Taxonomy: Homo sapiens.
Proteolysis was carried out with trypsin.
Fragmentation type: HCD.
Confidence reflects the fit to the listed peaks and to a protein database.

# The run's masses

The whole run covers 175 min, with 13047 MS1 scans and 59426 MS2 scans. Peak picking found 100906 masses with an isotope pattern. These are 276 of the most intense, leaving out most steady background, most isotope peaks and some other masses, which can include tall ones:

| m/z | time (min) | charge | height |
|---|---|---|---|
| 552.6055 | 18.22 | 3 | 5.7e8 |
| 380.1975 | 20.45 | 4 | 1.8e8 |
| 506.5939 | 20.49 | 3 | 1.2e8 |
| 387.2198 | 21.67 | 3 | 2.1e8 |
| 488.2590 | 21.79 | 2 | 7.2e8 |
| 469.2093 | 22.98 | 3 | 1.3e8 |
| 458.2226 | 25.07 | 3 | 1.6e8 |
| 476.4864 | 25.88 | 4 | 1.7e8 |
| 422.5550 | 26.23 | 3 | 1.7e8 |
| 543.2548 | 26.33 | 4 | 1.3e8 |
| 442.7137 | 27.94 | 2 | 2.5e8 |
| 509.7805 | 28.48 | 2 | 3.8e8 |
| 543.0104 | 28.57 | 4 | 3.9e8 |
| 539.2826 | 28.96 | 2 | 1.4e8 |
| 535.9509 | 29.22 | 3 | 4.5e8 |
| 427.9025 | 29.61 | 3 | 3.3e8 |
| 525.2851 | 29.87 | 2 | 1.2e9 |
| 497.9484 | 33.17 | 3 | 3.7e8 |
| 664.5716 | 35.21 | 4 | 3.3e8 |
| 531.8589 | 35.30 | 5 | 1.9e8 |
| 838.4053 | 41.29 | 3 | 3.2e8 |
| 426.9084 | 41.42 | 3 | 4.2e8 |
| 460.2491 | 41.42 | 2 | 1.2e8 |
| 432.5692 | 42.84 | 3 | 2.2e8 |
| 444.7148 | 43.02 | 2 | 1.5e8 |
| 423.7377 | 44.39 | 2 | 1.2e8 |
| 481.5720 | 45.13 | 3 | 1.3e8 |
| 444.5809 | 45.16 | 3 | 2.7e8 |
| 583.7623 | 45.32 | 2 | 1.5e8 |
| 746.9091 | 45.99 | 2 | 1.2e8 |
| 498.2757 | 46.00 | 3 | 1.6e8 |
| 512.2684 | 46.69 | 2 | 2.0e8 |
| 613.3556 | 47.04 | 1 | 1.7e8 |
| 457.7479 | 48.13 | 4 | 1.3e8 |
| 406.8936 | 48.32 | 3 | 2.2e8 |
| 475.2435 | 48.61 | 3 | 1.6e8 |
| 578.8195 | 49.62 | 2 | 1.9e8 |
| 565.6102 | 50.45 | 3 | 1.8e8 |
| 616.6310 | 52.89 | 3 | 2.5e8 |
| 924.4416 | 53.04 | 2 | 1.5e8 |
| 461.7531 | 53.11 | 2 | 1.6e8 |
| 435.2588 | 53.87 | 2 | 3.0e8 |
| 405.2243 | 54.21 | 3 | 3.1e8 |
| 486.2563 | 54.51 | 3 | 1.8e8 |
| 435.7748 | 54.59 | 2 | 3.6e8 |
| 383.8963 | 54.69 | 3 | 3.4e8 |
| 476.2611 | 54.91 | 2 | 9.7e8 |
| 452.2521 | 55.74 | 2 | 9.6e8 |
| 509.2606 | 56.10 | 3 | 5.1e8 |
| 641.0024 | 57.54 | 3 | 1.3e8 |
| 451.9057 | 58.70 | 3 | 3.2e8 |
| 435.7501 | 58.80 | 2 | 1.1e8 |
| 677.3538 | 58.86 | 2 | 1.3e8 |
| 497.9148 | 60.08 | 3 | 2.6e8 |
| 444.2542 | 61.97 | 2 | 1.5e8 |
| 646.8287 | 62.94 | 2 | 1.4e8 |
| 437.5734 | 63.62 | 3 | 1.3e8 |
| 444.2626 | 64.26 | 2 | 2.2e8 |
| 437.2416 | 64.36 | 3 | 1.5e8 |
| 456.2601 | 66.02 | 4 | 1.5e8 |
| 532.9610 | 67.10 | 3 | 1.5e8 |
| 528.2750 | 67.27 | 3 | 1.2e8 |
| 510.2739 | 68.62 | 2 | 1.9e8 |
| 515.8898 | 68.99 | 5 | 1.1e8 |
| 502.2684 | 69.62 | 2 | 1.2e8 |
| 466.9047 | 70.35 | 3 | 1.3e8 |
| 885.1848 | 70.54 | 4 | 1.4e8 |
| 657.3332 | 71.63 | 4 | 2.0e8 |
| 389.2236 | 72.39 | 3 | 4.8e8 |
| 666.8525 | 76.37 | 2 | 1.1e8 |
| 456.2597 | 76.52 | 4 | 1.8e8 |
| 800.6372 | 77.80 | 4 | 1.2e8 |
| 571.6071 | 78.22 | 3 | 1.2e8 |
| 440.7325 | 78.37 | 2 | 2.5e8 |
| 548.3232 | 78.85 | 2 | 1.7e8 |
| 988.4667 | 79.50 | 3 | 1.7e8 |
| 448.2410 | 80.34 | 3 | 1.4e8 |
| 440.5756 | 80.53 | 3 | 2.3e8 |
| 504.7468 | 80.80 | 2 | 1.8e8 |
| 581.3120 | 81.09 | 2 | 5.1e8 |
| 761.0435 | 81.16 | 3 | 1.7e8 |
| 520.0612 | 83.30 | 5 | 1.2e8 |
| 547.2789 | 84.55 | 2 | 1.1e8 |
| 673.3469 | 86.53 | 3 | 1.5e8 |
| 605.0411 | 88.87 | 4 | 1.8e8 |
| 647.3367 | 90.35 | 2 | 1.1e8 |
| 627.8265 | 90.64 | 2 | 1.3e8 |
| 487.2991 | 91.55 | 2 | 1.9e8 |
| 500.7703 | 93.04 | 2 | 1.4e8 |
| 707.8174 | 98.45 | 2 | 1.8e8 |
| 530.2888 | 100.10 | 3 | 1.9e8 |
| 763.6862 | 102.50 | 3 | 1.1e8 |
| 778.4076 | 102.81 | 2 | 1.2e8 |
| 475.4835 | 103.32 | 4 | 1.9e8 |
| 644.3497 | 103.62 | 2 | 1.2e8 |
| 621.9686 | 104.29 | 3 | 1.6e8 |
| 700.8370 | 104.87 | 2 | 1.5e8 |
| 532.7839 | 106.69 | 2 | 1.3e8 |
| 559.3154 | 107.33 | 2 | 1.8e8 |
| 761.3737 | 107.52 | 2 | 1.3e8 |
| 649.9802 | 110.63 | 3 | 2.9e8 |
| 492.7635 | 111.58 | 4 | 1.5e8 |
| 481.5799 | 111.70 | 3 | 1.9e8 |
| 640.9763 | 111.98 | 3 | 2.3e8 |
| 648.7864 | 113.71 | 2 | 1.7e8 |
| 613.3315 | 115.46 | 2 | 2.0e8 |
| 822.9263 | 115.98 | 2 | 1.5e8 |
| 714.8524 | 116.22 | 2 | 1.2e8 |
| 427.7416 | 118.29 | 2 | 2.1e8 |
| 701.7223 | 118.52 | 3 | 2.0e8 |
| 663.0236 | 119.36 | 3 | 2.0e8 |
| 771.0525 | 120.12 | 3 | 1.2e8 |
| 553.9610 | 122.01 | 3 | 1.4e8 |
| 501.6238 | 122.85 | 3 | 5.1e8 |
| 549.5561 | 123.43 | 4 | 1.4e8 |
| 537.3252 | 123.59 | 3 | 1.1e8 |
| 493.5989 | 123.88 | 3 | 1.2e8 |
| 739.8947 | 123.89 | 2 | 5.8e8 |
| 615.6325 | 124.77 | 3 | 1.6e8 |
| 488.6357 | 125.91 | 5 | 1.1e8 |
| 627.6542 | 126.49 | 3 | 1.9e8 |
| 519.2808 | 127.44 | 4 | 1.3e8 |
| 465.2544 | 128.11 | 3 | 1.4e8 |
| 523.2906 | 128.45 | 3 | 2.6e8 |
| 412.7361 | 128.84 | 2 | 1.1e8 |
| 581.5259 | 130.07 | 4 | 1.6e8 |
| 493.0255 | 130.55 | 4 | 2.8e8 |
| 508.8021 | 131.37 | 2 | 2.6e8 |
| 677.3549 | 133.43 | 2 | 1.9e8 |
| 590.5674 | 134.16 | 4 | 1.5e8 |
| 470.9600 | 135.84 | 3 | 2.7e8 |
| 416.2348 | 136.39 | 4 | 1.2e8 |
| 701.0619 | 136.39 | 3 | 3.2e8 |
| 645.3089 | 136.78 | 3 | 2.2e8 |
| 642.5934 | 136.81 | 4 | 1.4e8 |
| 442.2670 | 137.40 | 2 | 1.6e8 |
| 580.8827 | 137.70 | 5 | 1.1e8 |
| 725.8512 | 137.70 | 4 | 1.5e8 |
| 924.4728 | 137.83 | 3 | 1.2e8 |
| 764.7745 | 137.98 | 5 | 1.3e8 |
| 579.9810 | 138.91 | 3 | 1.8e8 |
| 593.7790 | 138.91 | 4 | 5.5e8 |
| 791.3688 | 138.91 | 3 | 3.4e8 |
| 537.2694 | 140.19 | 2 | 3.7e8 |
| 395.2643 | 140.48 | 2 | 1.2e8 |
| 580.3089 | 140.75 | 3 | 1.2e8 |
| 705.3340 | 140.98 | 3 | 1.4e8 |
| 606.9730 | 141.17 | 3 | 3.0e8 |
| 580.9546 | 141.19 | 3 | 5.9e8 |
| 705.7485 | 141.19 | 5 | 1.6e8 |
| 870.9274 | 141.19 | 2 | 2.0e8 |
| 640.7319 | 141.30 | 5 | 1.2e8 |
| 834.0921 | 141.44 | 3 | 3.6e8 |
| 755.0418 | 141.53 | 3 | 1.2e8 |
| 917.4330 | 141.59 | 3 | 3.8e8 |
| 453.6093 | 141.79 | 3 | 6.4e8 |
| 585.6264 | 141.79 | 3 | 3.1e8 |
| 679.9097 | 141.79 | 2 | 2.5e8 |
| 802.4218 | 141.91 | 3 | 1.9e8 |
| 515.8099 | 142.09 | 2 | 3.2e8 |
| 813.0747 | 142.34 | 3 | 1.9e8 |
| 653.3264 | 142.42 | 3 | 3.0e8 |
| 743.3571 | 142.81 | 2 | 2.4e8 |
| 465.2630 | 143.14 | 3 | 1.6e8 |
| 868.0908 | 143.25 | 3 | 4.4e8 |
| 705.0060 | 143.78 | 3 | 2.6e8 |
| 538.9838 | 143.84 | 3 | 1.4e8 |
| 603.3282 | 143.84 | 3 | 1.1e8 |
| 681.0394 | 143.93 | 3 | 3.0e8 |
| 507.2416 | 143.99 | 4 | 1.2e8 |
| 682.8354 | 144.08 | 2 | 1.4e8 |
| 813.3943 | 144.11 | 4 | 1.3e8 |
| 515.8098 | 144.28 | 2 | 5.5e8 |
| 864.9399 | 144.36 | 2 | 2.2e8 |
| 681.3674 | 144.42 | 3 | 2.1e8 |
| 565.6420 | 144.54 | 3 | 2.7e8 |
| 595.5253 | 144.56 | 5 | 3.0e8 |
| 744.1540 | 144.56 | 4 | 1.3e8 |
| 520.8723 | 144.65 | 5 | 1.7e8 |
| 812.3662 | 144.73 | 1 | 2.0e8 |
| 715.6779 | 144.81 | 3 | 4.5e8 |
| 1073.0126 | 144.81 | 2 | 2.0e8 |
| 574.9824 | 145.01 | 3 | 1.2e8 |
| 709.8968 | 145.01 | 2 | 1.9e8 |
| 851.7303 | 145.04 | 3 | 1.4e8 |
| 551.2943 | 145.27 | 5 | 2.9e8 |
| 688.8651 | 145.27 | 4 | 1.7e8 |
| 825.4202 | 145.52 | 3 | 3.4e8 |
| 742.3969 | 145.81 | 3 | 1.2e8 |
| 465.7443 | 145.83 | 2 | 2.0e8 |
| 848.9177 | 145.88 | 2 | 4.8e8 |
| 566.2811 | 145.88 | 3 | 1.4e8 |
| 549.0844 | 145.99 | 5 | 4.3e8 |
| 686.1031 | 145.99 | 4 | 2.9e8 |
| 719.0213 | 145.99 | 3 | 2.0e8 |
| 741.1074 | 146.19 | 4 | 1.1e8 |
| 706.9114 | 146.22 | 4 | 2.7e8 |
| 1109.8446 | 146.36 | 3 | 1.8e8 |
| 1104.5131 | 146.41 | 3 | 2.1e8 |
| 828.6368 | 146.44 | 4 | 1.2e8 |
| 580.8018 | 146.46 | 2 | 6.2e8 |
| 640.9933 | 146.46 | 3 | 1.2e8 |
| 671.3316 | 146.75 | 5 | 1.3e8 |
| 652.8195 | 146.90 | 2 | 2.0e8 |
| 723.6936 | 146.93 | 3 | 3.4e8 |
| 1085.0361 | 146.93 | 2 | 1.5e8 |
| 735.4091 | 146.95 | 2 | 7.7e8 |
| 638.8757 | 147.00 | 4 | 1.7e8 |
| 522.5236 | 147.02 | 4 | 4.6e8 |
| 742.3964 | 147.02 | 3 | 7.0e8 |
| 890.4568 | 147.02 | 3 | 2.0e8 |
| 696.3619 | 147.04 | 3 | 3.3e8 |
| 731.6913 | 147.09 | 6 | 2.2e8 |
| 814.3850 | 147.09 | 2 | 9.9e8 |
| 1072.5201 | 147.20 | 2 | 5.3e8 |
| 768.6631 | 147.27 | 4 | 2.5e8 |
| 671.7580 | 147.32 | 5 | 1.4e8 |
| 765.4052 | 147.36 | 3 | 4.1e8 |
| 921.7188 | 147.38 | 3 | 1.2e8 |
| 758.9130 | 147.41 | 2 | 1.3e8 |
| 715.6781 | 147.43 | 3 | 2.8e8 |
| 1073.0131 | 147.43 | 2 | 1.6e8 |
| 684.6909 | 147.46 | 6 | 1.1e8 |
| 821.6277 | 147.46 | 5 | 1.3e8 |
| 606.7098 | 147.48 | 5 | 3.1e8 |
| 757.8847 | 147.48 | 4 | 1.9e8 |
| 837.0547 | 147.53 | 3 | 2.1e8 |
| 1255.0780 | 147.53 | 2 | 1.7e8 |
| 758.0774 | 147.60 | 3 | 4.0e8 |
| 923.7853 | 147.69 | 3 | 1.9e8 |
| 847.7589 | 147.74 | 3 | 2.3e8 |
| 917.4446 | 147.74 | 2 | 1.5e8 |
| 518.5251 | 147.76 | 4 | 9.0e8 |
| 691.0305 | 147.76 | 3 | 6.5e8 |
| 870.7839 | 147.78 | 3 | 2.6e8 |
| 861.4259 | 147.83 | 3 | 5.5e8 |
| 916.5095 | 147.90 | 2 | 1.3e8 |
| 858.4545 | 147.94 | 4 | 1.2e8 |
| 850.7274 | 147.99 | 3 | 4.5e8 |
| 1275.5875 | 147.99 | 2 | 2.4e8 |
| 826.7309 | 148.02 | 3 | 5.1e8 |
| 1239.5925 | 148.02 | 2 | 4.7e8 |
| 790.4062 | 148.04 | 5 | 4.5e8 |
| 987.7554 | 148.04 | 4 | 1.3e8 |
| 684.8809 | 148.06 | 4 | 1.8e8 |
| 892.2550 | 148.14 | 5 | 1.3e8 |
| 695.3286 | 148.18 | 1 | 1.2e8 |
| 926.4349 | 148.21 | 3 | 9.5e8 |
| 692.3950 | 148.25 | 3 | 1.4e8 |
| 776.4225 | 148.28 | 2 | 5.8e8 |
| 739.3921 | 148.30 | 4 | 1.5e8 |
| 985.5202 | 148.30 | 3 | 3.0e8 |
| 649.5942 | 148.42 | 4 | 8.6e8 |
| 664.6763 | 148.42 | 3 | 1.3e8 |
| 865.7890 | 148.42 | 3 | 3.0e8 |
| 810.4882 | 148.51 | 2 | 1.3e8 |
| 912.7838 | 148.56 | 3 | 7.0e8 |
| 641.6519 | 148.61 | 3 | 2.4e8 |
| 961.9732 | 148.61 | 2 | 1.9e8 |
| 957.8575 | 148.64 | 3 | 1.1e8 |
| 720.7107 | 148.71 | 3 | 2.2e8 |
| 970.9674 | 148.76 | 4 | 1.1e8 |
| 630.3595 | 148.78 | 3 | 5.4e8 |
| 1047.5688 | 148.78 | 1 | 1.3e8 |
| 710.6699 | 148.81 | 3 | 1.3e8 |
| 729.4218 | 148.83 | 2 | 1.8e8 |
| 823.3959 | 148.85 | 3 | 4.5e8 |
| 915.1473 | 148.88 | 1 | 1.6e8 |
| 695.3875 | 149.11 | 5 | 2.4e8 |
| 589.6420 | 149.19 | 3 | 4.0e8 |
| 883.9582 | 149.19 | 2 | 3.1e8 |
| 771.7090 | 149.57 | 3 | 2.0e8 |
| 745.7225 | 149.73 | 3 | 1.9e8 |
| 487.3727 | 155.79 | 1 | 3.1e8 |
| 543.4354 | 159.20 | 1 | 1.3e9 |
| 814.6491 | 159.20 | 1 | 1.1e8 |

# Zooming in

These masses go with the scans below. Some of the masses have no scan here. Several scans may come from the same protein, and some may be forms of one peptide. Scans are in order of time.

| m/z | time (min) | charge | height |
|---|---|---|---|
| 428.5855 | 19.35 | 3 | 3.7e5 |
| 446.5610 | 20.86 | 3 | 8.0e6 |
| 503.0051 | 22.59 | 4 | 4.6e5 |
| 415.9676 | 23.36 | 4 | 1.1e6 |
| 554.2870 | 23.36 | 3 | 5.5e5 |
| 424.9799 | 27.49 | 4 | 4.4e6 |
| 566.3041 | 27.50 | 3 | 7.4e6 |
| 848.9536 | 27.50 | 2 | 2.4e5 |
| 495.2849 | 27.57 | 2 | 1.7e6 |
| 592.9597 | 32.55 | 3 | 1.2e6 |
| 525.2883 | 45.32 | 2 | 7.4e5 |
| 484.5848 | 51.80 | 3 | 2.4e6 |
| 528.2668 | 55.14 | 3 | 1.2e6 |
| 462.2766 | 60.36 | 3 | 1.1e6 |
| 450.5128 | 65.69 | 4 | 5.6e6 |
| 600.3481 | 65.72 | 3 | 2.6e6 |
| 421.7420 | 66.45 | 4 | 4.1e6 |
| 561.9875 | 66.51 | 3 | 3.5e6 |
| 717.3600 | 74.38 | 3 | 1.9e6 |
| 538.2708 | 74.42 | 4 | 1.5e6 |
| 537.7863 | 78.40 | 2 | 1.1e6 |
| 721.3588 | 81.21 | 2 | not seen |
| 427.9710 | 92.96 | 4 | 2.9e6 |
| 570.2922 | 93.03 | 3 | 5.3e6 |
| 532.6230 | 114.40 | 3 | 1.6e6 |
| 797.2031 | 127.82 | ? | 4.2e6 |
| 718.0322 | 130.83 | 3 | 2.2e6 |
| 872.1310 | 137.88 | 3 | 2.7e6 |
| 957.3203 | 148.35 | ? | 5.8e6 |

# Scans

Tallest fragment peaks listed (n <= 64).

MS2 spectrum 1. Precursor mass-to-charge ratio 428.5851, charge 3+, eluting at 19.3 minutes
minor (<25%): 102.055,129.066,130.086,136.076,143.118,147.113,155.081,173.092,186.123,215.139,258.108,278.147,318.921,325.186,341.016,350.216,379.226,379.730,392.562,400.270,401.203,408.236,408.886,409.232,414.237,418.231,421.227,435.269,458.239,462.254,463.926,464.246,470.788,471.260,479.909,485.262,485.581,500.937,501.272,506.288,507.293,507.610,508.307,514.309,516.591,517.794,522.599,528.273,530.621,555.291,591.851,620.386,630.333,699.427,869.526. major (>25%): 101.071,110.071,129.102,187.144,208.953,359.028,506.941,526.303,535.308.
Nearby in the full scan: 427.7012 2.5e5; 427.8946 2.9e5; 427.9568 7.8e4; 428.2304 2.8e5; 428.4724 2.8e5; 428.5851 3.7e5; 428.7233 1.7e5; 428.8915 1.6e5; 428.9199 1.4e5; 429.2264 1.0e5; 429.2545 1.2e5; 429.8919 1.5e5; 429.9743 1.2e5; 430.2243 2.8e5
Candidate: TIEAGIGKNPRK - firm, 99%
From: Rho GTPase-activating protein 5 (ARHGAP5, Q13017)
Assignments: 147.113 -> y1, 400.270 -> y3, 514.309 -> y4, 699.427 -> y6, 350.216 -> y6^2, 869.526 -> y8, 435.269 -> y8^2, 470.788 -> y9^2, 535.308 -> y10^2, 591.851 -> y11^2, 215.139 -> b2, 129.102 -> y1-H2O, 130.086 -> y1-NH3, 526.303 -> y10-H2O^2, 187.144 -> a2, 258.108 -> int EAG, 102.055 -> Imm-E

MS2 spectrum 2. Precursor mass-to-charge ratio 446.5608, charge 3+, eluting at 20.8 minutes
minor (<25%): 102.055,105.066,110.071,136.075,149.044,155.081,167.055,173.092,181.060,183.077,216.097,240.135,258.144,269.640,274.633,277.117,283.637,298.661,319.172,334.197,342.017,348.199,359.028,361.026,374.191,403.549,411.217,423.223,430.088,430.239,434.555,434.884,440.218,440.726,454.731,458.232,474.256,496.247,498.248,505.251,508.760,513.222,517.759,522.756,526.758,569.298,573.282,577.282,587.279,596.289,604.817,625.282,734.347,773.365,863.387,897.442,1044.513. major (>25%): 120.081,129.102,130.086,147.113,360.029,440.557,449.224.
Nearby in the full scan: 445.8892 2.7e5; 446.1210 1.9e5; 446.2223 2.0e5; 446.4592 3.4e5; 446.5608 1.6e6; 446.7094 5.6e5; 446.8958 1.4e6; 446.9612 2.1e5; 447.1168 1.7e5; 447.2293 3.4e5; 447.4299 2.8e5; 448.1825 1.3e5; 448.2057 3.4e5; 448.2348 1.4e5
Candidate: EAKERVSDFEK - firm, 99%
From: Optineurin (OPTN, Q96CV9)
Assignments: 147.113 -> y1, 423.223 -> y3, 625.282 -> y5, 440.726 -> y7^2, 505.251 -> y8^2, 569.298 -> y9^2, 604.817 -> y10^2, 403.549 -> y10^3, 596.289 -> b10^2, 129.102 -> y1-H2O, 130.086 -> y1-NH3, 258.144 -> y2-H2O, 496.247 -> y8-H2O^2, 183.077 -> b2-H2O, 440.218 -> b4-H2O, 298.661 -> b5-H2O^2, 348.199 -> b6-H2O^2, 897.442 -> b8-H2O, 449.224 -> b8-H2O^2, 1044.513 -> b9-H2O, 522.756 -> b9-H2O^2, 587.279 -> b10-H2O^2, 102.055 -> a1, 173.092 -> a2, 440.557 -> parent-H2O^3, 277.117 -> int FE, 458.232 -> int RVSD, 120.081 -> Imm-F

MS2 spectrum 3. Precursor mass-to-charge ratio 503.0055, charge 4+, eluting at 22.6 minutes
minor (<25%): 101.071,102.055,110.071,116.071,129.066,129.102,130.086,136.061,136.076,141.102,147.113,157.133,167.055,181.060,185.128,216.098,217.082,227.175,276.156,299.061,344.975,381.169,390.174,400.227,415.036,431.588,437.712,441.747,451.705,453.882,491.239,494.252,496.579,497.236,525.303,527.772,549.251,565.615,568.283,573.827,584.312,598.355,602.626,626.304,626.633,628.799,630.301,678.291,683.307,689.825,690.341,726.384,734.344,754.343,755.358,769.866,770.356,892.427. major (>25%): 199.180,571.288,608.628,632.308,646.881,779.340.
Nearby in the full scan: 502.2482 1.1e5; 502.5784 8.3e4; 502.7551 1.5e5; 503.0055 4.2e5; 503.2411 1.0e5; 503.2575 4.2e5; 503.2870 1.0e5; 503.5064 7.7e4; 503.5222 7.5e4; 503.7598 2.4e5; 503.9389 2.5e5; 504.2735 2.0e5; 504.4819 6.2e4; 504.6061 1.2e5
Candidate: LAERGPQDSGDRAASPAGPR selected as M+1 - firm, 99%
From: CRACD-like protein (CRACDL, Q6NV74)
Assignments: 400.227 -> y4, 584.312 -> y6, 726.384 -> y8, 441.747 -> y9^2, 527.772 -> y11^2, 571.288 -> y12^2, 628.799 -> y13^2, 769.866 -> y16^2, 565.615 -> y17^3, 608.628 -> y18^3, 632.308 -> y19^3, 185.128 -> b2, 497.236 -> b10-H2O^2, 157.133 -> a2, 101.071 -> Imm-Q, 102.055 -> Imm-E

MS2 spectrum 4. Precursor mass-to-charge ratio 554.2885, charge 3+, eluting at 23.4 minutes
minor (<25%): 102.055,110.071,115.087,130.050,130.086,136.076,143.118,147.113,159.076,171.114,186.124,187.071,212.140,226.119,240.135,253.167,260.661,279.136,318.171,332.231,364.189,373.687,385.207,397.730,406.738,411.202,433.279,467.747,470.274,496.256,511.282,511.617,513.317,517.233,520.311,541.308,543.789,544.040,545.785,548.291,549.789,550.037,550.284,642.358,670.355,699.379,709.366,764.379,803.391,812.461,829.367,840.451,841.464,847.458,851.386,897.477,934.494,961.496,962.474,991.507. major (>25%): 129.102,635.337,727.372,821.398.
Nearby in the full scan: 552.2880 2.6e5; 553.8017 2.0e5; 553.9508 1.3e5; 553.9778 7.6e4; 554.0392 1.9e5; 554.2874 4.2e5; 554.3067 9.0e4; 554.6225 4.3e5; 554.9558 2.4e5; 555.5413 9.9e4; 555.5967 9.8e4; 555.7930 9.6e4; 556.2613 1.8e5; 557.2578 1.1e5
Candidate: LREAAEGLGEDSTGKK - firm, 99%
From: CRACD-like protein (CRACDL, Q6NV74)
Assignments: 147.113 -> y1, 332.231 -> y3, 433.279 -> y4, 520.311 -> y5, 260.661 -> y5^2, 635.337 -> y6, 318.171 -> y6^2, 764.379 -> y7, 821.398 -> y8, 411.202 -> y8^2, 934.494 -> y9, 467.747 -> y9^2, 991.507 -> y10, 496.256 -> y10^2, 470.274 -> b4, 541.308 -> b5, 670.355 -> b6, 727.372 -> b7, 364.189 -> b7^2, 840.451 -> b8, 897.477 -> b9, 129.102 -> y1-H2O, 130.086 -> y1-NH3, 373.687 -> y7-H2O^2, 803.391 -> y8-H2O, 253.167 -> b2-NH3, 709.366 -> b7-H2O, 513.317 -> a5, 642.358 -> a6, 699.379 -> a7, 812.461 -> a8, 548.291 -> parent-H2O^3, 143.118 -> int GL-CO, 159.076 -> int TG, 171.114 -> int GL, 186.124 -> int GK, 187.071 -> int EG, 102.055 -> Imm-E

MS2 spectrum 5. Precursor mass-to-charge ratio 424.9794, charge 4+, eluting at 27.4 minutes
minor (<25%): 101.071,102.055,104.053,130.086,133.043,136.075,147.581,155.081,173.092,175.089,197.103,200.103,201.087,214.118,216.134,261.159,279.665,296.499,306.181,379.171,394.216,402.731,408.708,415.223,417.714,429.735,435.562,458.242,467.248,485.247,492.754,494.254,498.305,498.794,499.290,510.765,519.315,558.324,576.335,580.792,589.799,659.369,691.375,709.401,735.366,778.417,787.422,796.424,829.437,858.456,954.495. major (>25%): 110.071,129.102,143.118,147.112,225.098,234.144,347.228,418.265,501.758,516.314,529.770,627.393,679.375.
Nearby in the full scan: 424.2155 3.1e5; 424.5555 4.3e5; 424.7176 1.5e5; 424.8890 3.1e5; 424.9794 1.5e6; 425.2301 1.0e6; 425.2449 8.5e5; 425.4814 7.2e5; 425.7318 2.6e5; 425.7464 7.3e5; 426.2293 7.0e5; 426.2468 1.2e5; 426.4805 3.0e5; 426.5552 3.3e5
Candidate: HSPGPTRTVSTGTALSK - firm, 99%
From: Optineurin (OPTN, Q96CV9)
Assignments: 147.112 -> y1, 234.144 -> y2, 347.228 -> y3, 418.265 -> y4, 519.315 -> y5, 576.335 -> y6, 225.098 -> b2, 379.171 -> b4, 417.714 -> b8^2, 467.248 -> b9^2, 510.765 -> b10^2, 589.799 -> b12^2, 129.102 -> y1-H2O, 130.086 -> y1-NH3, 216.134 -> y2-H2O, 558.324 -> y6-H2O, 279.665 -> y6-H2O^2, 659.369 -> y7-H2O, 679.375 -> y14-H2O^2, 408.708 -> b8-H2O^2, 458.242 -> b9-H2O^2, 501.758 -> b10-H2O^2, 580.792 -> b12-H2O^2, 197.103 -> a2, 155.081 -> int PG, 173.092 -> int TA, 110.071 -> Imm-H

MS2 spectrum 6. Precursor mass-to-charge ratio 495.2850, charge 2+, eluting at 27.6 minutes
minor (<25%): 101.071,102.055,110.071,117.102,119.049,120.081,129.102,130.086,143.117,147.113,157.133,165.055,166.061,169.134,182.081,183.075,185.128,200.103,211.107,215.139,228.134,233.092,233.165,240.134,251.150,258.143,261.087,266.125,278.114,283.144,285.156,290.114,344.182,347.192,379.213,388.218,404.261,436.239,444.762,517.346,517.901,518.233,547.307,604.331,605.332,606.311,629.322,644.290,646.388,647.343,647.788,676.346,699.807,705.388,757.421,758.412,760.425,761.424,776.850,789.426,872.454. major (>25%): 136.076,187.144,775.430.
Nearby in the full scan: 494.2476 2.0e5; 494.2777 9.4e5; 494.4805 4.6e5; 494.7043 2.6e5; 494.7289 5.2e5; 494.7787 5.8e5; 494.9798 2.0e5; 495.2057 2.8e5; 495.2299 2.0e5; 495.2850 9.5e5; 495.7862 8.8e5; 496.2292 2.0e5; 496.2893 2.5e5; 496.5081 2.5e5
Candidate: TIEELTRK - firm, 99%
From: Optineurin (OPTN, Q96CV9)
Assignments: 147.113 -> y1, 404.261 -> y3, 517.346 -> y4, 646.388 -> y5, 775.430 -> y6, 388.218 -> y6^2, 444.762 -> y7^2, 215.139 -> b2, 344.182 -> b3, 129.102 -> y1-H2O, 130.086 -> y1-NH3, 757.421 -> y6-H2O, 379.213 -> y6-H2O^2, 187.144 -> a2, 102.055 -> Imm-E

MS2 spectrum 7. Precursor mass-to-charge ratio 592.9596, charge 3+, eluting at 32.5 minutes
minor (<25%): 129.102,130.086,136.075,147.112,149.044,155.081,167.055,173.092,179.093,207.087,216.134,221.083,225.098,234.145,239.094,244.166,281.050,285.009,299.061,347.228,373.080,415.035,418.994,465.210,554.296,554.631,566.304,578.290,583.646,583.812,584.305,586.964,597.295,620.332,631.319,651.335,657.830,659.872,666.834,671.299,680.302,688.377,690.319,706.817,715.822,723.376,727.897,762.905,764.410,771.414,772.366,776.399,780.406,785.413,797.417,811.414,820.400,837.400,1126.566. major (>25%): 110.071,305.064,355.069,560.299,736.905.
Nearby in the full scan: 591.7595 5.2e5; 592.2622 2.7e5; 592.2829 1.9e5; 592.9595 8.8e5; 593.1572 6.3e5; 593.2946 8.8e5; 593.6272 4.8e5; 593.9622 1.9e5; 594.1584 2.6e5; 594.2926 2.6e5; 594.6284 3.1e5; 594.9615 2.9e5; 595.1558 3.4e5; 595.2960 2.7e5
Compared with scan 5, the neutral mass is about 79.97 Da heavier. The peaks in common include scan 5's y1, y2 and y3. Shifted by that mass: scan 5's b2 to 305.064.
Candidate: HS[Phospho]PGPTRTVSTGTALSK - firm, 99%
From: Optineurin (OPTN, Q96CV9)
Assignments: 147.112 -> y1, 234.145 -> y2, 347.228 -> y3, 764.410 -> y8, 659.872 -> y13^2, 688.377 -> y14^2, 736.905 -> y15^2, 820.400 -> y16^2, 305.064 -> b2, 680.302 -> b13^2, 715.822 -> b14^2, 772.366 -> b15^2, 129.102 -> y1-H2O, 130.086 -> y1-NH3, 216.134 -> y2-H2O, 727.897 -> y15-H2O^2, 771.414 -> y16-H3PO4^2, 207.087 -> b2-H3PO4, 631.319 -> b13-H3PO4^2, 671.299 -> b13-H2O^2, 666.834 -> b14-H3PO4^2, 706.817 -> b14-H2O^2, 723.376 -> b15-H3PO4^2, 560.299 -> parent-H3PO4^3, 155.081 -> int PG, 173.092 -> int TA, 110.071 -> Imm-H

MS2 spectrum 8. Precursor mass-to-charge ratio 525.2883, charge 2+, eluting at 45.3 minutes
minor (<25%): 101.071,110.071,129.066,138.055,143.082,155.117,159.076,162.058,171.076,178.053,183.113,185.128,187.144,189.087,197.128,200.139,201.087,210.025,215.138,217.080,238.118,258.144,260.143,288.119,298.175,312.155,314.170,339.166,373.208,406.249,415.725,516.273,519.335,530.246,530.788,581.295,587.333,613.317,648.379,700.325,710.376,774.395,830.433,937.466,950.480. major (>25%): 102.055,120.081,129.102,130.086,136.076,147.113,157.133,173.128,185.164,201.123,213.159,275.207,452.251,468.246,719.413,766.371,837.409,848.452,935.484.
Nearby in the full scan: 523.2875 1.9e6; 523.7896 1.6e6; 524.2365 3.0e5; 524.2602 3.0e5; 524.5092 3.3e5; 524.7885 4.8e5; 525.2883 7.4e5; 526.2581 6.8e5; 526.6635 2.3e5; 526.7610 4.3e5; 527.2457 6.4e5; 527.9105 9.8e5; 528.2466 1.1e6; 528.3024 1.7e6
Candidate: LSEAELMKK selected as M+1 - firm, 99%
From: Optineurin (OPTN, Q96CV9)
Assignments: 147.113 -> y1, 275.207 -> y2, 406.249 -> y3, 519.335 -> y4, 648.379 -> y5, 719.413 -> y6, 848.452 -> y7, 935.484 -> y8, 468.246 -> y8^2, 201.123 -> b2, 530.246 -> b5, 129.102 -> y1-H2O, 130.086 -> y1-NH3, 830.433 -> y7-H2O, 415.725 -> y7-H2O^2, 183.113 -> b2-H2O, 312.155 -> b3-H2O, 173.128 -> a2, 516.273 -> parent-NH3^2, 288.119 -> int SEA, 314.170 -> int AEL, 102.055 -> Imm-E

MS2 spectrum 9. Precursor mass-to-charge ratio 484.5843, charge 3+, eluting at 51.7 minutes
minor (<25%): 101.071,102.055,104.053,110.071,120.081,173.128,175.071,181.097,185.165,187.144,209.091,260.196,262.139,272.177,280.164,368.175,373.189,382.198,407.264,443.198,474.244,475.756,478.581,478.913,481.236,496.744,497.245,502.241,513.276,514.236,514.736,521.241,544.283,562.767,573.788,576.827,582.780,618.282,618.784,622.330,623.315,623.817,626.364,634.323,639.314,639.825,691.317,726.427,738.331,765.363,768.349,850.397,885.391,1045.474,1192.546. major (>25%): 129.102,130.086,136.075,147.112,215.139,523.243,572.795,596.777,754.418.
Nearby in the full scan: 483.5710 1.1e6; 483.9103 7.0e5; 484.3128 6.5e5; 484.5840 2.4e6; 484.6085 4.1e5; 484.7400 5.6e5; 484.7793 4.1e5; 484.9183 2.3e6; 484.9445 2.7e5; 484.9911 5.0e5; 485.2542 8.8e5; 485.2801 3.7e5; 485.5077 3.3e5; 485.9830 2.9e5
Candidate: [Gln->pyro-Glu]-QPVGHSRQGDFIK - firm, 99%
From: ATP synthase mitochondrial F1 complex assembly factor 1 (ATPAF1, Q5TC12)
Assignments: 147.112 -> y1, 260.196 -> y2, 407.264 -> y3, 475.756 -> y8^2, 544.283 -> y9^2, 572.795 -> y10^2, 382.198 -> y10^3, 622.330 -> y11^2, 209.091 -> b2, 502.241 -> b5, 373.189 -> b7^2, 1045.474 -> b10, 523.243 -> b10^2, 1192.546 -> b11, 596.777 -> b11^2, 129.102 -> y1-H2O, 130.086 -> y1-NH3, 514.236 -> b10-H2O^2, 181.097 -> a2, 280.164 -> a3, 474.244 -> a5, 478.581 -> parent-H2O^3, 101.071 -> Imm-Q, 110.071 -> Imm-H, 120.081 -> Imm-F, 478.913 -> parent-H2O^3 13C, 514.736 -> b10-H2O^2 13C

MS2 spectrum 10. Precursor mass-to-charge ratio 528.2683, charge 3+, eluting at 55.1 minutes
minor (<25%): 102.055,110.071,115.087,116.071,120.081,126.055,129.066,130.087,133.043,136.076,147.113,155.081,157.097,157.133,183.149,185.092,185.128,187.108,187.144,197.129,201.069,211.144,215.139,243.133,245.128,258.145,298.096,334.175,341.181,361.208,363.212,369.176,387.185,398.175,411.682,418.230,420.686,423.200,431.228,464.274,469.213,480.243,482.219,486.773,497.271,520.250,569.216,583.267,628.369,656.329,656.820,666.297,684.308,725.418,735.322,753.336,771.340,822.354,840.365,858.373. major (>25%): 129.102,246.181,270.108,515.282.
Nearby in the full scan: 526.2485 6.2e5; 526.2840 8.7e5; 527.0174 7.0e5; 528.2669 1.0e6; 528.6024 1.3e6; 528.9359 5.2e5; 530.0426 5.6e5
Candidate: ALC[Carbamidomethyl]HTTSSPLPGDVK - firm, 99%
From: 5-azacytidine-induced protein 2 (AZI2, Q9H6S1)
Assignments: 147.113 -> y1, 246.181 -> y2, 361.208 -> y3, 418.230 -> y4, 515.282 -> y5, 258.145 -> y5^2, 628.369 -> y6, 725.418 -> y7, 363.212 -> y7^2, 185.128 -> b2, 482.219 -> b4, 583.267 -> b5, 684.308 -> b6, 771.340 -> b7, 858.373 -> b8, 129.102 -> y1-H2O, 130.087 -> y1-NH3, 497.271 -> y5-H2O, 666.297 -> b6-H2O, 753.336 -> b7-H2O, 840.365 -> b8-H2O, 420.686 -> b8-H2O^2, 469.213 -> b9-H2O^2, 157.133 -> a2, 155.081 -> int PG, 157.097 -> int SP-CO, 183.149 -> int PL-CO, 185.092 -> int SP, 211.144 -> int PL, 270.108 -> int PGD, 298.096 -> int C[Carbamidomethyl]H, 369.176 -> int PGDV, 480.243 -> int PLPGD, 110.071 -> Imm-H, 133.043 -> Imm-C(cam)

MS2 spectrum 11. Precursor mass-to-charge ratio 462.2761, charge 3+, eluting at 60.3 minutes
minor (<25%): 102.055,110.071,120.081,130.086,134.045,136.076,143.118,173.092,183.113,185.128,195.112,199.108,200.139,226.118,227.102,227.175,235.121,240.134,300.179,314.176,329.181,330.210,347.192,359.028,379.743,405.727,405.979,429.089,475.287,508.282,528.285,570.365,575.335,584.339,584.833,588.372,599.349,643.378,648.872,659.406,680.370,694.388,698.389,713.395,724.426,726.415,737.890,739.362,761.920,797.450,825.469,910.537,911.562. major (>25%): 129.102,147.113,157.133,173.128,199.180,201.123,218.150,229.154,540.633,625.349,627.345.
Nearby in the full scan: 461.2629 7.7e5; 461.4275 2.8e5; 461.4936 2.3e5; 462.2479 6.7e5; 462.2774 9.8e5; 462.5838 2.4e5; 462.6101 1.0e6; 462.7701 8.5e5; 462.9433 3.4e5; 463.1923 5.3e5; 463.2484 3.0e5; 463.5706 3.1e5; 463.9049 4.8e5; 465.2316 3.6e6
Candidate: VERLEVALKEAK - firm, 99%
From: Optineurin (OPTN, Q96CV9)
Assignments: 147.113 -> y1, 218.150 -> y2, 347.192 -> y3, 475.287 -> y4, 588.372 -> y5, 659.406 -> y6, 330.210 -> y6^2, 379.743 -> y7^2, 643.378 -> y11^2, 627.345 -> b5, 314.176 -> b5^2, 726.415 -> b6, 797.450 -> b7, 910.537 -> b8, 584.339 -> b10^2, 129.102 -> y1-H2O, 130.086 -> y1-NH3, 200.139 -> y2-H2O, 329.181 -> y3-H2O, 570.365 -> y5-H2O, 575.335 -> b10-H2O^2, 201.123 -> a2, 599.349 -> a5, 102.055 -> Imm-E

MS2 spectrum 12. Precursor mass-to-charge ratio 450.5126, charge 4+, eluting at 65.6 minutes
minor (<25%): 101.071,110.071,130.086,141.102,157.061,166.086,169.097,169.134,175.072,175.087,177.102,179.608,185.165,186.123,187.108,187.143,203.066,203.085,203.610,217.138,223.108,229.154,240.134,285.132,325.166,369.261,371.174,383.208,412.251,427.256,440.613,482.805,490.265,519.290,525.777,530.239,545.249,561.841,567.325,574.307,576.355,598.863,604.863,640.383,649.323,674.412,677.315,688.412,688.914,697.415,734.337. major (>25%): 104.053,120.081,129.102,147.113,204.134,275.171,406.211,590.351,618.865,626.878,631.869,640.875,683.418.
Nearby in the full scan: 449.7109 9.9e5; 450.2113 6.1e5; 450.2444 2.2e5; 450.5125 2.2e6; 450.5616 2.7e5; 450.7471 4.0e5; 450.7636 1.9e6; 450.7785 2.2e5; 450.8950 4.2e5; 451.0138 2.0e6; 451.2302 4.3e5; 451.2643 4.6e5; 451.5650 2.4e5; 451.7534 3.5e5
Candidate: VLRPLRTQTGGTIMAGK - firm, 99%
From: Histone deacetylase 11 (HDAC11, Q96DB2)
Assignments: 147.113 -> y1, 204.134 -> y2, 275.171 -> y3, 406.211 -> y4, 203.610 -> y4^2, 519.290 -> y5, 567.325 -> y16^3, 369.261 -> b3, 482.805 -> b8^2, 561.841 -> b10^2, 590.351 -> b11^2, 640.875 -> b12^2, 697.415 -> b13^2, 129.102 -> y1-H2O, 130.086 -> y1-NH3, 186.123 -> y2-H2O, 187.108 -> y2-NH3, 631.869 -> b12-H2O^2, 688.412 -> b13-H2O^2, 185.165 -> a2, 203.085 -> int MA, 101.071 -> Imm-Q, 104.053 -> Imm-M, 688.914 -> b13-H2O^2 13C

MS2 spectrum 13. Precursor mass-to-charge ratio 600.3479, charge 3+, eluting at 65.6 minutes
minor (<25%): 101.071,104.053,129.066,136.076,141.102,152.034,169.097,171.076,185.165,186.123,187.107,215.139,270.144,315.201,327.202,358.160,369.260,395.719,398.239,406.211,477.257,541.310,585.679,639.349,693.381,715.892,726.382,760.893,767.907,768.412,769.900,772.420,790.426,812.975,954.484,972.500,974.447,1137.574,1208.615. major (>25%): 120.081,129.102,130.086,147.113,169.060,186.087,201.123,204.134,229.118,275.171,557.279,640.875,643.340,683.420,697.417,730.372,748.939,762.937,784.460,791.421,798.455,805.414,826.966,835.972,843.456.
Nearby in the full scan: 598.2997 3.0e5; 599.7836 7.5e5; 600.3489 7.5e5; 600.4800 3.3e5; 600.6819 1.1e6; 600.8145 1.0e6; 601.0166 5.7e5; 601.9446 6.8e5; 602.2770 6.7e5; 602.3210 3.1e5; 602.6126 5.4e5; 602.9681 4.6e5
Same neutral mass as scan 12, in a different charge state and at about the same time. The peaks in common include that scan's b3, b12^2, b13^2, y1, y2, y3 and y4.
Candidate: VLRPLRTQTGGTIMAGK - good, 90%
From: Histone deacetylase 11 (HDAC11, Q96DB2)
Assignments: 147.113 -> y1, 204.134 -> y2, 275.171 -> y3, 406.211 -> y4, 715.892 -> y14^2, 369.260 -> b3, 640.875 -> b12^2, 697.417 -> b13^2, 762.937 -> b14^2, 798.455 -> b15^2, 826.966 -> b16^2, 129.102 -> y1-H2O, 130.086 -> y1-NH3, 186.123 -> y2-H2O, 187.107 -> y2-NH3, 185.165 -> a2, 101.071 -> Imm-Q, 104.053 -> Imm-M

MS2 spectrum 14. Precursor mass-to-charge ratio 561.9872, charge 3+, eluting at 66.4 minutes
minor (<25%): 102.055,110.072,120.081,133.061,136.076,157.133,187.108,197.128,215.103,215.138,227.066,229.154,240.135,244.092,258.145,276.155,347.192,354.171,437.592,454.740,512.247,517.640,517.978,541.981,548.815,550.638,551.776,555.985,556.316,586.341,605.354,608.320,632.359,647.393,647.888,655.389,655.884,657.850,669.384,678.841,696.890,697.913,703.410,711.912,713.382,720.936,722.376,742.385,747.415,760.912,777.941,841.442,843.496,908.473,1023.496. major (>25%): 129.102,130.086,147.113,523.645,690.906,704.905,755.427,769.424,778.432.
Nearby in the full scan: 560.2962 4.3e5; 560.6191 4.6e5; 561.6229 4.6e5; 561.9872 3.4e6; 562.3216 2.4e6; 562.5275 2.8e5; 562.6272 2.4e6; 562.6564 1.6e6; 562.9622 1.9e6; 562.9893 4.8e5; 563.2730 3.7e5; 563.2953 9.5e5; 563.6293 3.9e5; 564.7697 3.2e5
Candidate: DQLRTQVVRLQAEK - firm, 99%
From: Optineurin (OPTN, Q96CV9)
Assignments: 147.113 -> y1, 276.155 -> y2, 347.192 -> y3, 843.496 -> y7, 586.341 -> y10^2, 720.936 -> y12^2, 523.645 -> y13^3, 244.092 -> b2, 742.385 -> b6, 841.442 -> b7, 548.815 -> b9^2, 605.354 -> b10^2, 669.384 -> b11^2, 704.905 -> b12^2, 769.424 -> b13^2, 129.102 -> y1-H2O, 130.086 -> y1-NH3, 258.145 -> y2-H2O, 655.389 -> y11-H2O^2, 655.884 -> y11-NH3^2, 227.066 -> b2-NH3, 760.912 -> b13-NH3^2, 555.985 -> parent-H2O^3, 556.316 -> parent-NH3^3, 102.055 -> Imm-E

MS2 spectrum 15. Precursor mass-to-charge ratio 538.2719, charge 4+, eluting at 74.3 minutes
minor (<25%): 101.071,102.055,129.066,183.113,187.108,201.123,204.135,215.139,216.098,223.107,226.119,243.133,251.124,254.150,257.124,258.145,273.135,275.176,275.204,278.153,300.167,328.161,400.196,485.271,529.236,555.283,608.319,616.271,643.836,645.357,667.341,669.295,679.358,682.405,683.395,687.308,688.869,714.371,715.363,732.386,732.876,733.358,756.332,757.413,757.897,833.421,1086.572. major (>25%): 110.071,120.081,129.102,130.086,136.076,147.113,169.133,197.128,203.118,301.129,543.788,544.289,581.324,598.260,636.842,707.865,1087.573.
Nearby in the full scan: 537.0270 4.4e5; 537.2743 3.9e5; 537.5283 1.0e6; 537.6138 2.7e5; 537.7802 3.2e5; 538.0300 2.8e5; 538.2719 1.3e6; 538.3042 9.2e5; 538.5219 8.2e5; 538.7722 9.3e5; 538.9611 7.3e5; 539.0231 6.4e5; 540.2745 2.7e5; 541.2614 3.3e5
Candidate: HYVESASSQSGC[Carbamidomethyl]LRISIQK - firm, 99%
From: N-terminal EF-hand calcium-binding protein 1 (NECAB1, Q8N987)
Assignments: 147.113 -> y1, 275.176 -> y2, 581.324 -> y10^2, 645.357 -> y11^2, 688.869 -> y12^2, 732.386 -> y13^2, 301.129 -> b2, 400.196 -> b3, 529.236 -> b4, 616.271 -> b5, 687.308 -> b6, 129.102 -> y1-H2O, 130.086 -> y1-NH3, 258.145 -> y2-NH3, 636.842 -> y11-NH3^2, 598.260 -> b5-H2O, 669.295 -> b6-H2O, 756.332 -> b7-H2O, 273.135 -> a2, 101.071 -> Imm-Q, 102.055 -> Imm-E, 110.071 -> Imm-H, 136.076 -> Imm-Y

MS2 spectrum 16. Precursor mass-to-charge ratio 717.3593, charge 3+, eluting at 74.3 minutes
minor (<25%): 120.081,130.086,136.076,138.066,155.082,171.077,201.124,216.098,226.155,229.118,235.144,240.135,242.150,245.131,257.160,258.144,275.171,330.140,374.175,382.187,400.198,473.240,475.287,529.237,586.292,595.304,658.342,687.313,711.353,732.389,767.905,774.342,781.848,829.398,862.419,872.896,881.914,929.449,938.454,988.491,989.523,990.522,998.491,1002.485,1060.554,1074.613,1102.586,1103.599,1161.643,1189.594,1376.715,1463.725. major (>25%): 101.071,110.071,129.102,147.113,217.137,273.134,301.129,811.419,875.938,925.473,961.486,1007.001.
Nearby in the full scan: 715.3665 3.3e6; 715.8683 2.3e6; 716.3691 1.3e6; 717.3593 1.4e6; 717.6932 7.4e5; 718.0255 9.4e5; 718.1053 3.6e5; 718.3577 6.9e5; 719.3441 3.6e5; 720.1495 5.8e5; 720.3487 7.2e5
Same neutral mass as scan 15, in a different charge state and at about the same time. Recurring here: scan 15's b2, b3, b4, b6, y1, y2 and y13^2.
Candidate: HYVESASSQSGC[Carbamidomethyl]LRISIQK - firm, 99%
From: N-terminal EF-hand calcium-binding protein 1 (NECAB1, Q8N987)
Assignments: 147.113 -> y1, 275.171 -> y2, 475.287 -> y4, 1074.613 -> y9, 1161.643 -> y10, 1376.715 -> y12, 732.389 -> y13^2, 767.905 -> y14^2, 811.419 -> y15^2, 875.938 -> y16^2, 925.473 -> y17^2, 1007.001 -> y18^2, 301.129 -> b2, 400.198 -> b3, 529.237 -> b4, 687.313 -> b6, 774.342 -> b7, 781.848 -> b14^2, 881.914 -> b16^2, 938.454 -> b17^2, 1002.485 -> b18^2, 129.102 -> y1-H2O, 130.086 -> y1-NH3, 257.160 -> y2-H2O, 258.144 -> y2-NH3, 998.491 -> y18-NH3^2, 382.187 -> b3-H2O, 829.398 -> b15-H2O^2, 872.896 -> b16-H2O^2, 929.449 -> b17-H2O^2, 273.134 -> a2, 711.353 -> parent-H2O^3, 201.124 -> int IS, 216.098 -> int SQ, 229.118 -> int VE, 242.150 -> int IQ, 101.071 -> Imm-Q, 110.071 -> Imm-H, 136.076 -> Imm-Y

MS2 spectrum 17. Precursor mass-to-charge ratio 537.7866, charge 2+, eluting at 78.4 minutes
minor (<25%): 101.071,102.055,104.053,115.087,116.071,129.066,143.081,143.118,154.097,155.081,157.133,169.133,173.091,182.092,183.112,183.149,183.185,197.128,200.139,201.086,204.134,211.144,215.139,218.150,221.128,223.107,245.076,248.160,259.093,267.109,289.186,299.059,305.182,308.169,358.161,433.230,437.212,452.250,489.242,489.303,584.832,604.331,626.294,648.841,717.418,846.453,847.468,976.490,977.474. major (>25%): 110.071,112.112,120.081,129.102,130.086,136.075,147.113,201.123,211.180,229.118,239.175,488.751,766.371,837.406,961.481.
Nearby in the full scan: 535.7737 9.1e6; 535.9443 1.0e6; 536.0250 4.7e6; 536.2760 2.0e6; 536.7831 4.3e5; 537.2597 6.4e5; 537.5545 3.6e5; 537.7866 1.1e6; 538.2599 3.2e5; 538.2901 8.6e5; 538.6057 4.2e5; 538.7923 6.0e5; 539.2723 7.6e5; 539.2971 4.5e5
Candidate: IDEIDAIGTK - good, 95%
From: 26S proteasome regulatory subunit 4 (PSMC1, P62191) (or a close relative)
Assignments: 147.113 -> y1, 248.160 -> y2, 305.182 -> y3, 489.303 -> y5, 604.331 -> y6, 717.418 -> y7, 846.453 -> y8, 961.481 -> y9, 229.118 -> b2, 358.161 -> b3, 129.102 -> y1-H2O, 130.086 -> y1-NH3, 201.123 -> a2, 102.055 -> Imm-E

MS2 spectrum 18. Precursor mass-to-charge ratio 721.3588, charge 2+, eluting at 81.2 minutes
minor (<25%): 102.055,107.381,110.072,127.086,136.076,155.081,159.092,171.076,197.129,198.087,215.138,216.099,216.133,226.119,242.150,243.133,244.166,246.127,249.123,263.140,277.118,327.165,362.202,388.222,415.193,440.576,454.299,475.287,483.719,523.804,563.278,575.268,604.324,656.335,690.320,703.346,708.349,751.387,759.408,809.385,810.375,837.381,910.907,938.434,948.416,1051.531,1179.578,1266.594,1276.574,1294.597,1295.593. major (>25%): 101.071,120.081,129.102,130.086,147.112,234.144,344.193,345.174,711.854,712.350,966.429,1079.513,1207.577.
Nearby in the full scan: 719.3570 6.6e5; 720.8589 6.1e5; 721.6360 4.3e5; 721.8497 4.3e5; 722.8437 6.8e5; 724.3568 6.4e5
Candidate: EERQFFEIQSK selected as M+1 - firm, 99%
From: Optineurin (OPTN, Q96CV9)
Assignments: 147.112 -> y1, 234.144 -> y2, 362.202 -> y3, 475.287 -> y4, 604.324 -> y5, 751.387 -> y6, 656.335 -> y10^2, 415.193 -> b3, 690.320 -> b5, 837.381 -> b6, 966.429 -> b7, 483.719 -> b7^2, 1079.513 -> b8, 1207.577 -> b9, 1294.597 -> b10, 129.102 -> y1-H2O, 130.086 -> y1-NH3, 216.133 -> y2-H2O, 344.193 -> y3-H2O, 345.174 -> y3-NH3, 948.416 -> b7-H2O, 1276.574 -> b10-H2O, 102.055 -> a1, 938.434 -> a7, 1179.578 -> a9, 711.854 -> parent-H2O^2, 712.350 -> parent-NH3^2, 198.087 -> int QS-H2O, 215.138 -> int EI-CO, 216.099 -> int QS, 242.150 -> int IQ, 243.133 -> int EI, 249.123 -> int FE-CO, 277.118 -> int FE, 101.071 -> Imm-Q, 120.081 -> Imm-F, 1295.593 -> b10 13C

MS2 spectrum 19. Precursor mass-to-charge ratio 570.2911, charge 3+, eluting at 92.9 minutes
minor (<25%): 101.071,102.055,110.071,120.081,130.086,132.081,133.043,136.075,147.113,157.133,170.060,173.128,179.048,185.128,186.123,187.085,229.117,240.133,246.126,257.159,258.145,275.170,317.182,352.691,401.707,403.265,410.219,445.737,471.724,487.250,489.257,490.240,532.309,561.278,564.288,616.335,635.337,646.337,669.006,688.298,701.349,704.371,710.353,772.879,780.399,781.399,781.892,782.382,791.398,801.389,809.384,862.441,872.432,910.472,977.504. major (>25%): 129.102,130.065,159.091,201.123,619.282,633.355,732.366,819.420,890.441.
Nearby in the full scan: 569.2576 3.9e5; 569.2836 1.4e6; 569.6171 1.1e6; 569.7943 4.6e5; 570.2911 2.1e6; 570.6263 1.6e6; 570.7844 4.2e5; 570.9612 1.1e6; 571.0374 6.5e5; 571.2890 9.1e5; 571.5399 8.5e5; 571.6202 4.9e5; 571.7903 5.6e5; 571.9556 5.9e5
Candidate: GRFEELSAWTEKQK - firm, 99%
From: Optineurin (OPTN, Q96CV9)
Assignments: 147.113 -> y1, 275.170 -> y2, 403.265 -> y3, 532.309 -> y4, 633.355 -> y5, 317.182 -> y5^2, 410.219 -> y6^2, 445.737 -> y7^2, 977.504 -> y8, 489.257 -> y8^2, 490.240 -> b4, 619.282 -> b5, 732.366 -> b6, 890.441 -> b8, 129.102 -> y1-H2O, 130.086 -> y1-NH3, 257.159 -> y2-H2O, 258.145 -> y2-NH3, 616.335 -> y5-NH3, 401.707 -> y6-NH3^2, 801.389 -> b7-H2O, 872.432 -> b8-H2O, 772.879 -> b13-H2O^2, 704.371 -> a6, 862.441 -> a8, 564.288 -> parent-H2O^3, 173.128 -> int LS-CO, 201.123 -> int LS, 487.250 -> int TEKQ, 101.071 -> Imm-Q, 102.055 -> Imm-E, 120.081 -> Imm-F, 159.091 -> Imm-W

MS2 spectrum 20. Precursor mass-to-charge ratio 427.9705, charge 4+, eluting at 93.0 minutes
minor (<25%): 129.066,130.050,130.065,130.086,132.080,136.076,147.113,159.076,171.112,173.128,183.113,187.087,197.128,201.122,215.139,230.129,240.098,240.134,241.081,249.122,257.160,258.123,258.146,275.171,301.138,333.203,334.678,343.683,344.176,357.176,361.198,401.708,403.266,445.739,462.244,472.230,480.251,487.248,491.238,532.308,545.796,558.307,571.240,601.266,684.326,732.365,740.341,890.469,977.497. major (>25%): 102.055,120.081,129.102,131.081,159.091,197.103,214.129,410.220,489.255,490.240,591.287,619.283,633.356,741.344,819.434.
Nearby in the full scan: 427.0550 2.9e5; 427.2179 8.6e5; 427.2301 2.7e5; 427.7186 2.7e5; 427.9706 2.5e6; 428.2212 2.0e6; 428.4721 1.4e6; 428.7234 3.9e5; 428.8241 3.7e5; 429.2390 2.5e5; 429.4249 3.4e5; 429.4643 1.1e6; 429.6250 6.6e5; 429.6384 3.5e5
Same neutral mass as scan 19, in a different charge state and at about the same time. Recurring here: scan 19's y2, y3, y4, y5, y6^2, y7^2, y8 and y8^2.
Candidate: GRFEELSAWTEKQK - firm, 99%
From: Optineurin (OPTN, Q96CV9)
Assignments: 147.113 -> y1, 275.171 -> y2, 403.266 -> y3, 532.308 -> y4, 633.356 -> y5, 819.434 -> y6, 410.220 -> y6^2, 890.469 -> y7, 445.739 -> y7^2, 977.497 -> y8, 489.255 -> y8^2, 545.796 -> y9^2, 214.129 -> b2, 361.198 -> b3, 490.240 -> b4, 619.283 -> b5, 732.365 -> b6, 129.102 -> y1-H2O, 130.086 -> y1-NH3, 257.160 -> y2-H2O, 258.146 -> y2-NH3, 401.708 -> y6-NH3^2, 480.251 -> y8-H2O^2, 197.103 -> b2-NH3, 472.230 -> b4-H2O, 601.266 -> b5-H2O, 301.138 -> b5-H2O^2, 333.203 -> a3, 462.244 -> a4, 591.287 -> a5, 131.081 -> int SA-CO, 159.076 -> int SA, 173.128 -> int LS-CO, 183.113 -> int LS-H2O, 201.122 -> int LS, 230.129 -> int AW-CO, 258.123 -> int AW, 487.248 -> int TEKQ, 102.055 -> Imm-E, 120.081 -> Imm-F, 159.091 -> Imm-W

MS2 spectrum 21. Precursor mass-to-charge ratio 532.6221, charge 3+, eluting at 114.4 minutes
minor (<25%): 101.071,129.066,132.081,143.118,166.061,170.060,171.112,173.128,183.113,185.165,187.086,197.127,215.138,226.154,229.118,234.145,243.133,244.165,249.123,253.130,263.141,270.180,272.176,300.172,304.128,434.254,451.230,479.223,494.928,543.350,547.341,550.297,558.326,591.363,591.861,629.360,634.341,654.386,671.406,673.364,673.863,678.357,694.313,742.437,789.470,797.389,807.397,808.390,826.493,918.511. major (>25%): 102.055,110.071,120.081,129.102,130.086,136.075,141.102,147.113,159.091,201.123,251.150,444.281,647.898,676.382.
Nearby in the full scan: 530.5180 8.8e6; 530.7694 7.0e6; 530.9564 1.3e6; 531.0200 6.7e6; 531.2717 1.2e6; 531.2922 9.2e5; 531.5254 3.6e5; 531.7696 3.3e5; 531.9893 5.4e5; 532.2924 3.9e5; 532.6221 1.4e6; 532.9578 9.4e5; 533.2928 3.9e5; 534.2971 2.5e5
Candidate: IHGLEQELELMRK - firm, 99%
From: 5-azacytidine-induced protein 2 (AZI2, Q9H6S1)
Assignments: 147.113 -> y1, 434.254 -> y3, 547.341 -> y4, 676.382 -> y5, 789.470 -> y6, 918.511 -> y7, 673.364 -> y11^2, 494.928 -> y12^3, 251.150 -> b2, 550.297 -> b5, 678.357 -> b6, 807.397 -> b7, 129.102 -> y1-H2O, 130.086 -> y1-NH3, 101.071 -> Imm-Q, 102.055 -> Imm-E, 110.071 -> Imm-H, 673.863 -> y11^2 13C

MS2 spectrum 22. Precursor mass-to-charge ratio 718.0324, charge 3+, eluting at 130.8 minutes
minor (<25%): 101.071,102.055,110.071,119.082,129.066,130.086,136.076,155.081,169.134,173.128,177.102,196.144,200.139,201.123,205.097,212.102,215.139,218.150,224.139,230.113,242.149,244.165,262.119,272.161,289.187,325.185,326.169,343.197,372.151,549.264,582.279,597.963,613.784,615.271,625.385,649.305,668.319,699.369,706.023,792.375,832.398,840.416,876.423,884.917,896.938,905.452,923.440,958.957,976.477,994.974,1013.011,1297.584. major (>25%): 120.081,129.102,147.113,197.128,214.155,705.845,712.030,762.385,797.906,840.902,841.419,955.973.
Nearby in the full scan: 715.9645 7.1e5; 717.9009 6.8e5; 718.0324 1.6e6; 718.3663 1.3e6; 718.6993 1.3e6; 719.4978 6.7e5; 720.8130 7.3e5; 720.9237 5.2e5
Candidate: QITQSALLAEARSDYSEAAK - firm, 99%
From: DNA-dependent protein kinase catalytic subunit (PRKDC, P78527)
Assignments: 147.113 -> y1, 218.150 -> y2, 289.187 -> y3, 668.319 -> y6, 549.264 -> y10^2, 613.784 -> y11^2, 649.305 -> y12^2, 705.845 -> y13^2, 762.385 -> y14^2, 797.906 -> y15^2, 841.419 -> y16^2, 905.452 -> y17^2, 955.973 -> y18^2, 242.149 -> b2, 343.197 -> b3, 129.102 -> y1-H2O, 130.086 -> y1-NH3, 200.139 -> y2-H2O, 201.123 -> y2-NH3, 272.161 -> y3-NH3, 896.938 -> y17-NH3^2, 224.139 -> b2-H2O, 325.185 -> b3-H2O, 326.169 -> b3-NH3, 994.974 -> b19-NH3^2, 101.071 -> a1, 214.155 -> a2, 712.030 -> parent-H2O^3, 197.128 -> int IT-H2O, 212.102 -> int TQ-H2O, 215.139 -> int IT, 230.113 -> int TQ, 102.055 -> Imm-E, 136.076 -> Imm-Y

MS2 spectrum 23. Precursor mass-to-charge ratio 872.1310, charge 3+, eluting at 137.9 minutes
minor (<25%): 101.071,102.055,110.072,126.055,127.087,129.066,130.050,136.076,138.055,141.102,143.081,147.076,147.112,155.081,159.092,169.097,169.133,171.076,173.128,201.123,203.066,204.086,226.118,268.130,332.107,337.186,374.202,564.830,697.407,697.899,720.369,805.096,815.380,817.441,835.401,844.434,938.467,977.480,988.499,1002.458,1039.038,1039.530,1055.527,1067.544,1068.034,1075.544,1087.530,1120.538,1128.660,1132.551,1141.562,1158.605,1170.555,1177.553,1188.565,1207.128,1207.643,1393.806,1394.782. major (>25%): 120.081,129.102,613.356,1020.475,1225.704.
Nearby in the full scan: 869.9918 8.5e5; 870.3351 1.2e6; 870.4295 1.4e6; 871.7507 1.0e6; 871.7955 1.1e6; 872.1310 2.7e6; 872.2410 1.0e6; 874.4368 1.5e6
Candidate: SLPPAATGPGADGQPAPPWITVTRQK selected as M+1 - good, 90%
From: CRACD-like protein (CRACDL, Q6NV74)
Assignments: 147.112 -> y1, 1128.660 -> y9, 564.830 -> y9^2, 1225.704 -> y10, 613.356 -> y10^2, 1393.806 -> y12, 697.407 -> y12^2, 1039.038 -> y20^2, 1158.605 -> y23^2, 1207.128 -> y24^2, 805.096 -> y24^3, 201.123 -> b2, 129.102 -> y1-H2O, 173.128 -> a2, 226.118 -> int PGA, 337.186 -> int PPAA, 101.071 -> Imm-Q, 159.092 -> Imm-W

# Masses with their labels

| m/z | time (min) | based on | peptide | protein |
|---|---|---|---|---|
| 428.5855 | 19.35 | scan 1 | TIEAGIGKNPRK | ARHGAP5 |
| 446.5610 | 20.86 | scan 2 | EAKERVSDFEK | OPTN |
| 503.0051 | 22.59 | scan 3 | LAERGPQDSGDRAASPAGPR selected as M+1 | CRACDL |
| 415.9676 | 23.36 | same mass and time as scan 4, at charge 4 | LREAAEGLGEDSTGKK | CRACDL |
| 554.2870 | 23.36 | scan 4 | LREAAEGLGEDSTGKK | CRACDL |
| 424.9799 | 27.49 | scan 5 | HSPGPTRTVSTGTALSK | OPTN |
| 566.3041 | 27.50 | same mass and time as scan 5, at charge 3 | HSPGPTRTVSTGTALSK | OPTN |
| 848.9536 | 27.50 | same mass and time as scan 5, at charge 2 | HSPGPTRTVSTGTALSK | OPTN |
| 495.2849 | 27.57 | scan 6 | TIEELTRK | OPTN |
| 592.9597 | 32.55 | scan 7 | HS[Phospho]PGPTRTVSTGTALSK | OPTN |
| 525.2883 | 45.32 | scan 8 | LSEAELMKK selected as M+1 | OPTN |
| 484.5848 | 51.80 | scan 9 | [Gln->pyro-Glu]-QPVGHSRQGDFIK | ATPAF1 |
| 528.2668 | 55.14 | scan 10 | ALC[Carbamidomethyl]HTTSSPLPGDVK | AZI2 |
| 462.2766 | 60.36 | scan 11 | VERLEVALKEAK | OPTN |
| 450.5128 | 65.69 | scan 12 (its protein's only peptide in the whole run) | VLRPLRTQTGGTIMAGK | HDAC11 (rests on one peptide) |
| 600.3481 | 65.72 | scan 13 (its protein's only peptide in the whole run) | VLRPLRTQTGGTIMAGK | HDAC11 (rests on one peptide) |
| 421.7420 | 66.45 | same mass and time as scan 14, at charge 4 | DQLRTQVVRLQAEK | OPTN |
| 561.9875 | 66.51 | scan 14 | DQLRTQVVRLQAEK | OPTN |
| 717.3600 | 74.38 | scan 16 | HYVESASSQSGC[Carbamidomethyl]LRISIQK | NECAB1 |
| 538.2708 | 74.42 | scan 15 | HYVESASSQSGC[Carbamidomethyl]LRISIQK | NECAB1 |
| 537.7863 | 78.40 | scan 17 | IDEIDAIGTK | PSMC1 (or a close relative) |
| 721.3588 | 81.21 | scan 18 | EERQFFEIQSK selected as M+1 | OPTN |
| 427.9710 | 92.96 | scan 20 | GRFEELSAWTEKQK | OPTN |
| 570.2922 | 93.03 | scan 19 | GRFEELSAWTEKQK | OPTN |
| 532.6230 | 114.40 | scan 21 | IHGLEQELELMRK | AZI2 |
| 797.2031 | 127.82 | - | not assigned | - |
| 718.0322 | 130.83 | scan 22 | QITQSALLAEARSDYSEAAK | PRKDC |
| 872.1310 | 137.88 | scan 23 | SLPPAATGPGADGQPAPPWITVTRQK selected as M+1 | CRACDL |
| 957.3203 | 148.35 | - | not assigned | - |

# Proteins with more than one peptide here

- Scans 2, 5, 6, 7, 8, 11, 14, 18, 19 and 20: 8 peptides of Optineurin (OPTN, Q96CV9). These scans cover residues 67-91, 141-154, 197-213, 247-266, 320-328 and 406-413 of its 577 residues.
- Scans 3, 4 and 23: 3 peptides of CRACD-like protein (CRACDL, Q6NV74). These scans cover residues 11-26, 632-651 and 808-833 of its 962 residues.
- Scans 10 and 21: 2 peptides of 5-azacytidine-induced protein 2 (AZI2, Q9H6S1). These scans cover residues 169-181 and 294-308 of its 392 residues.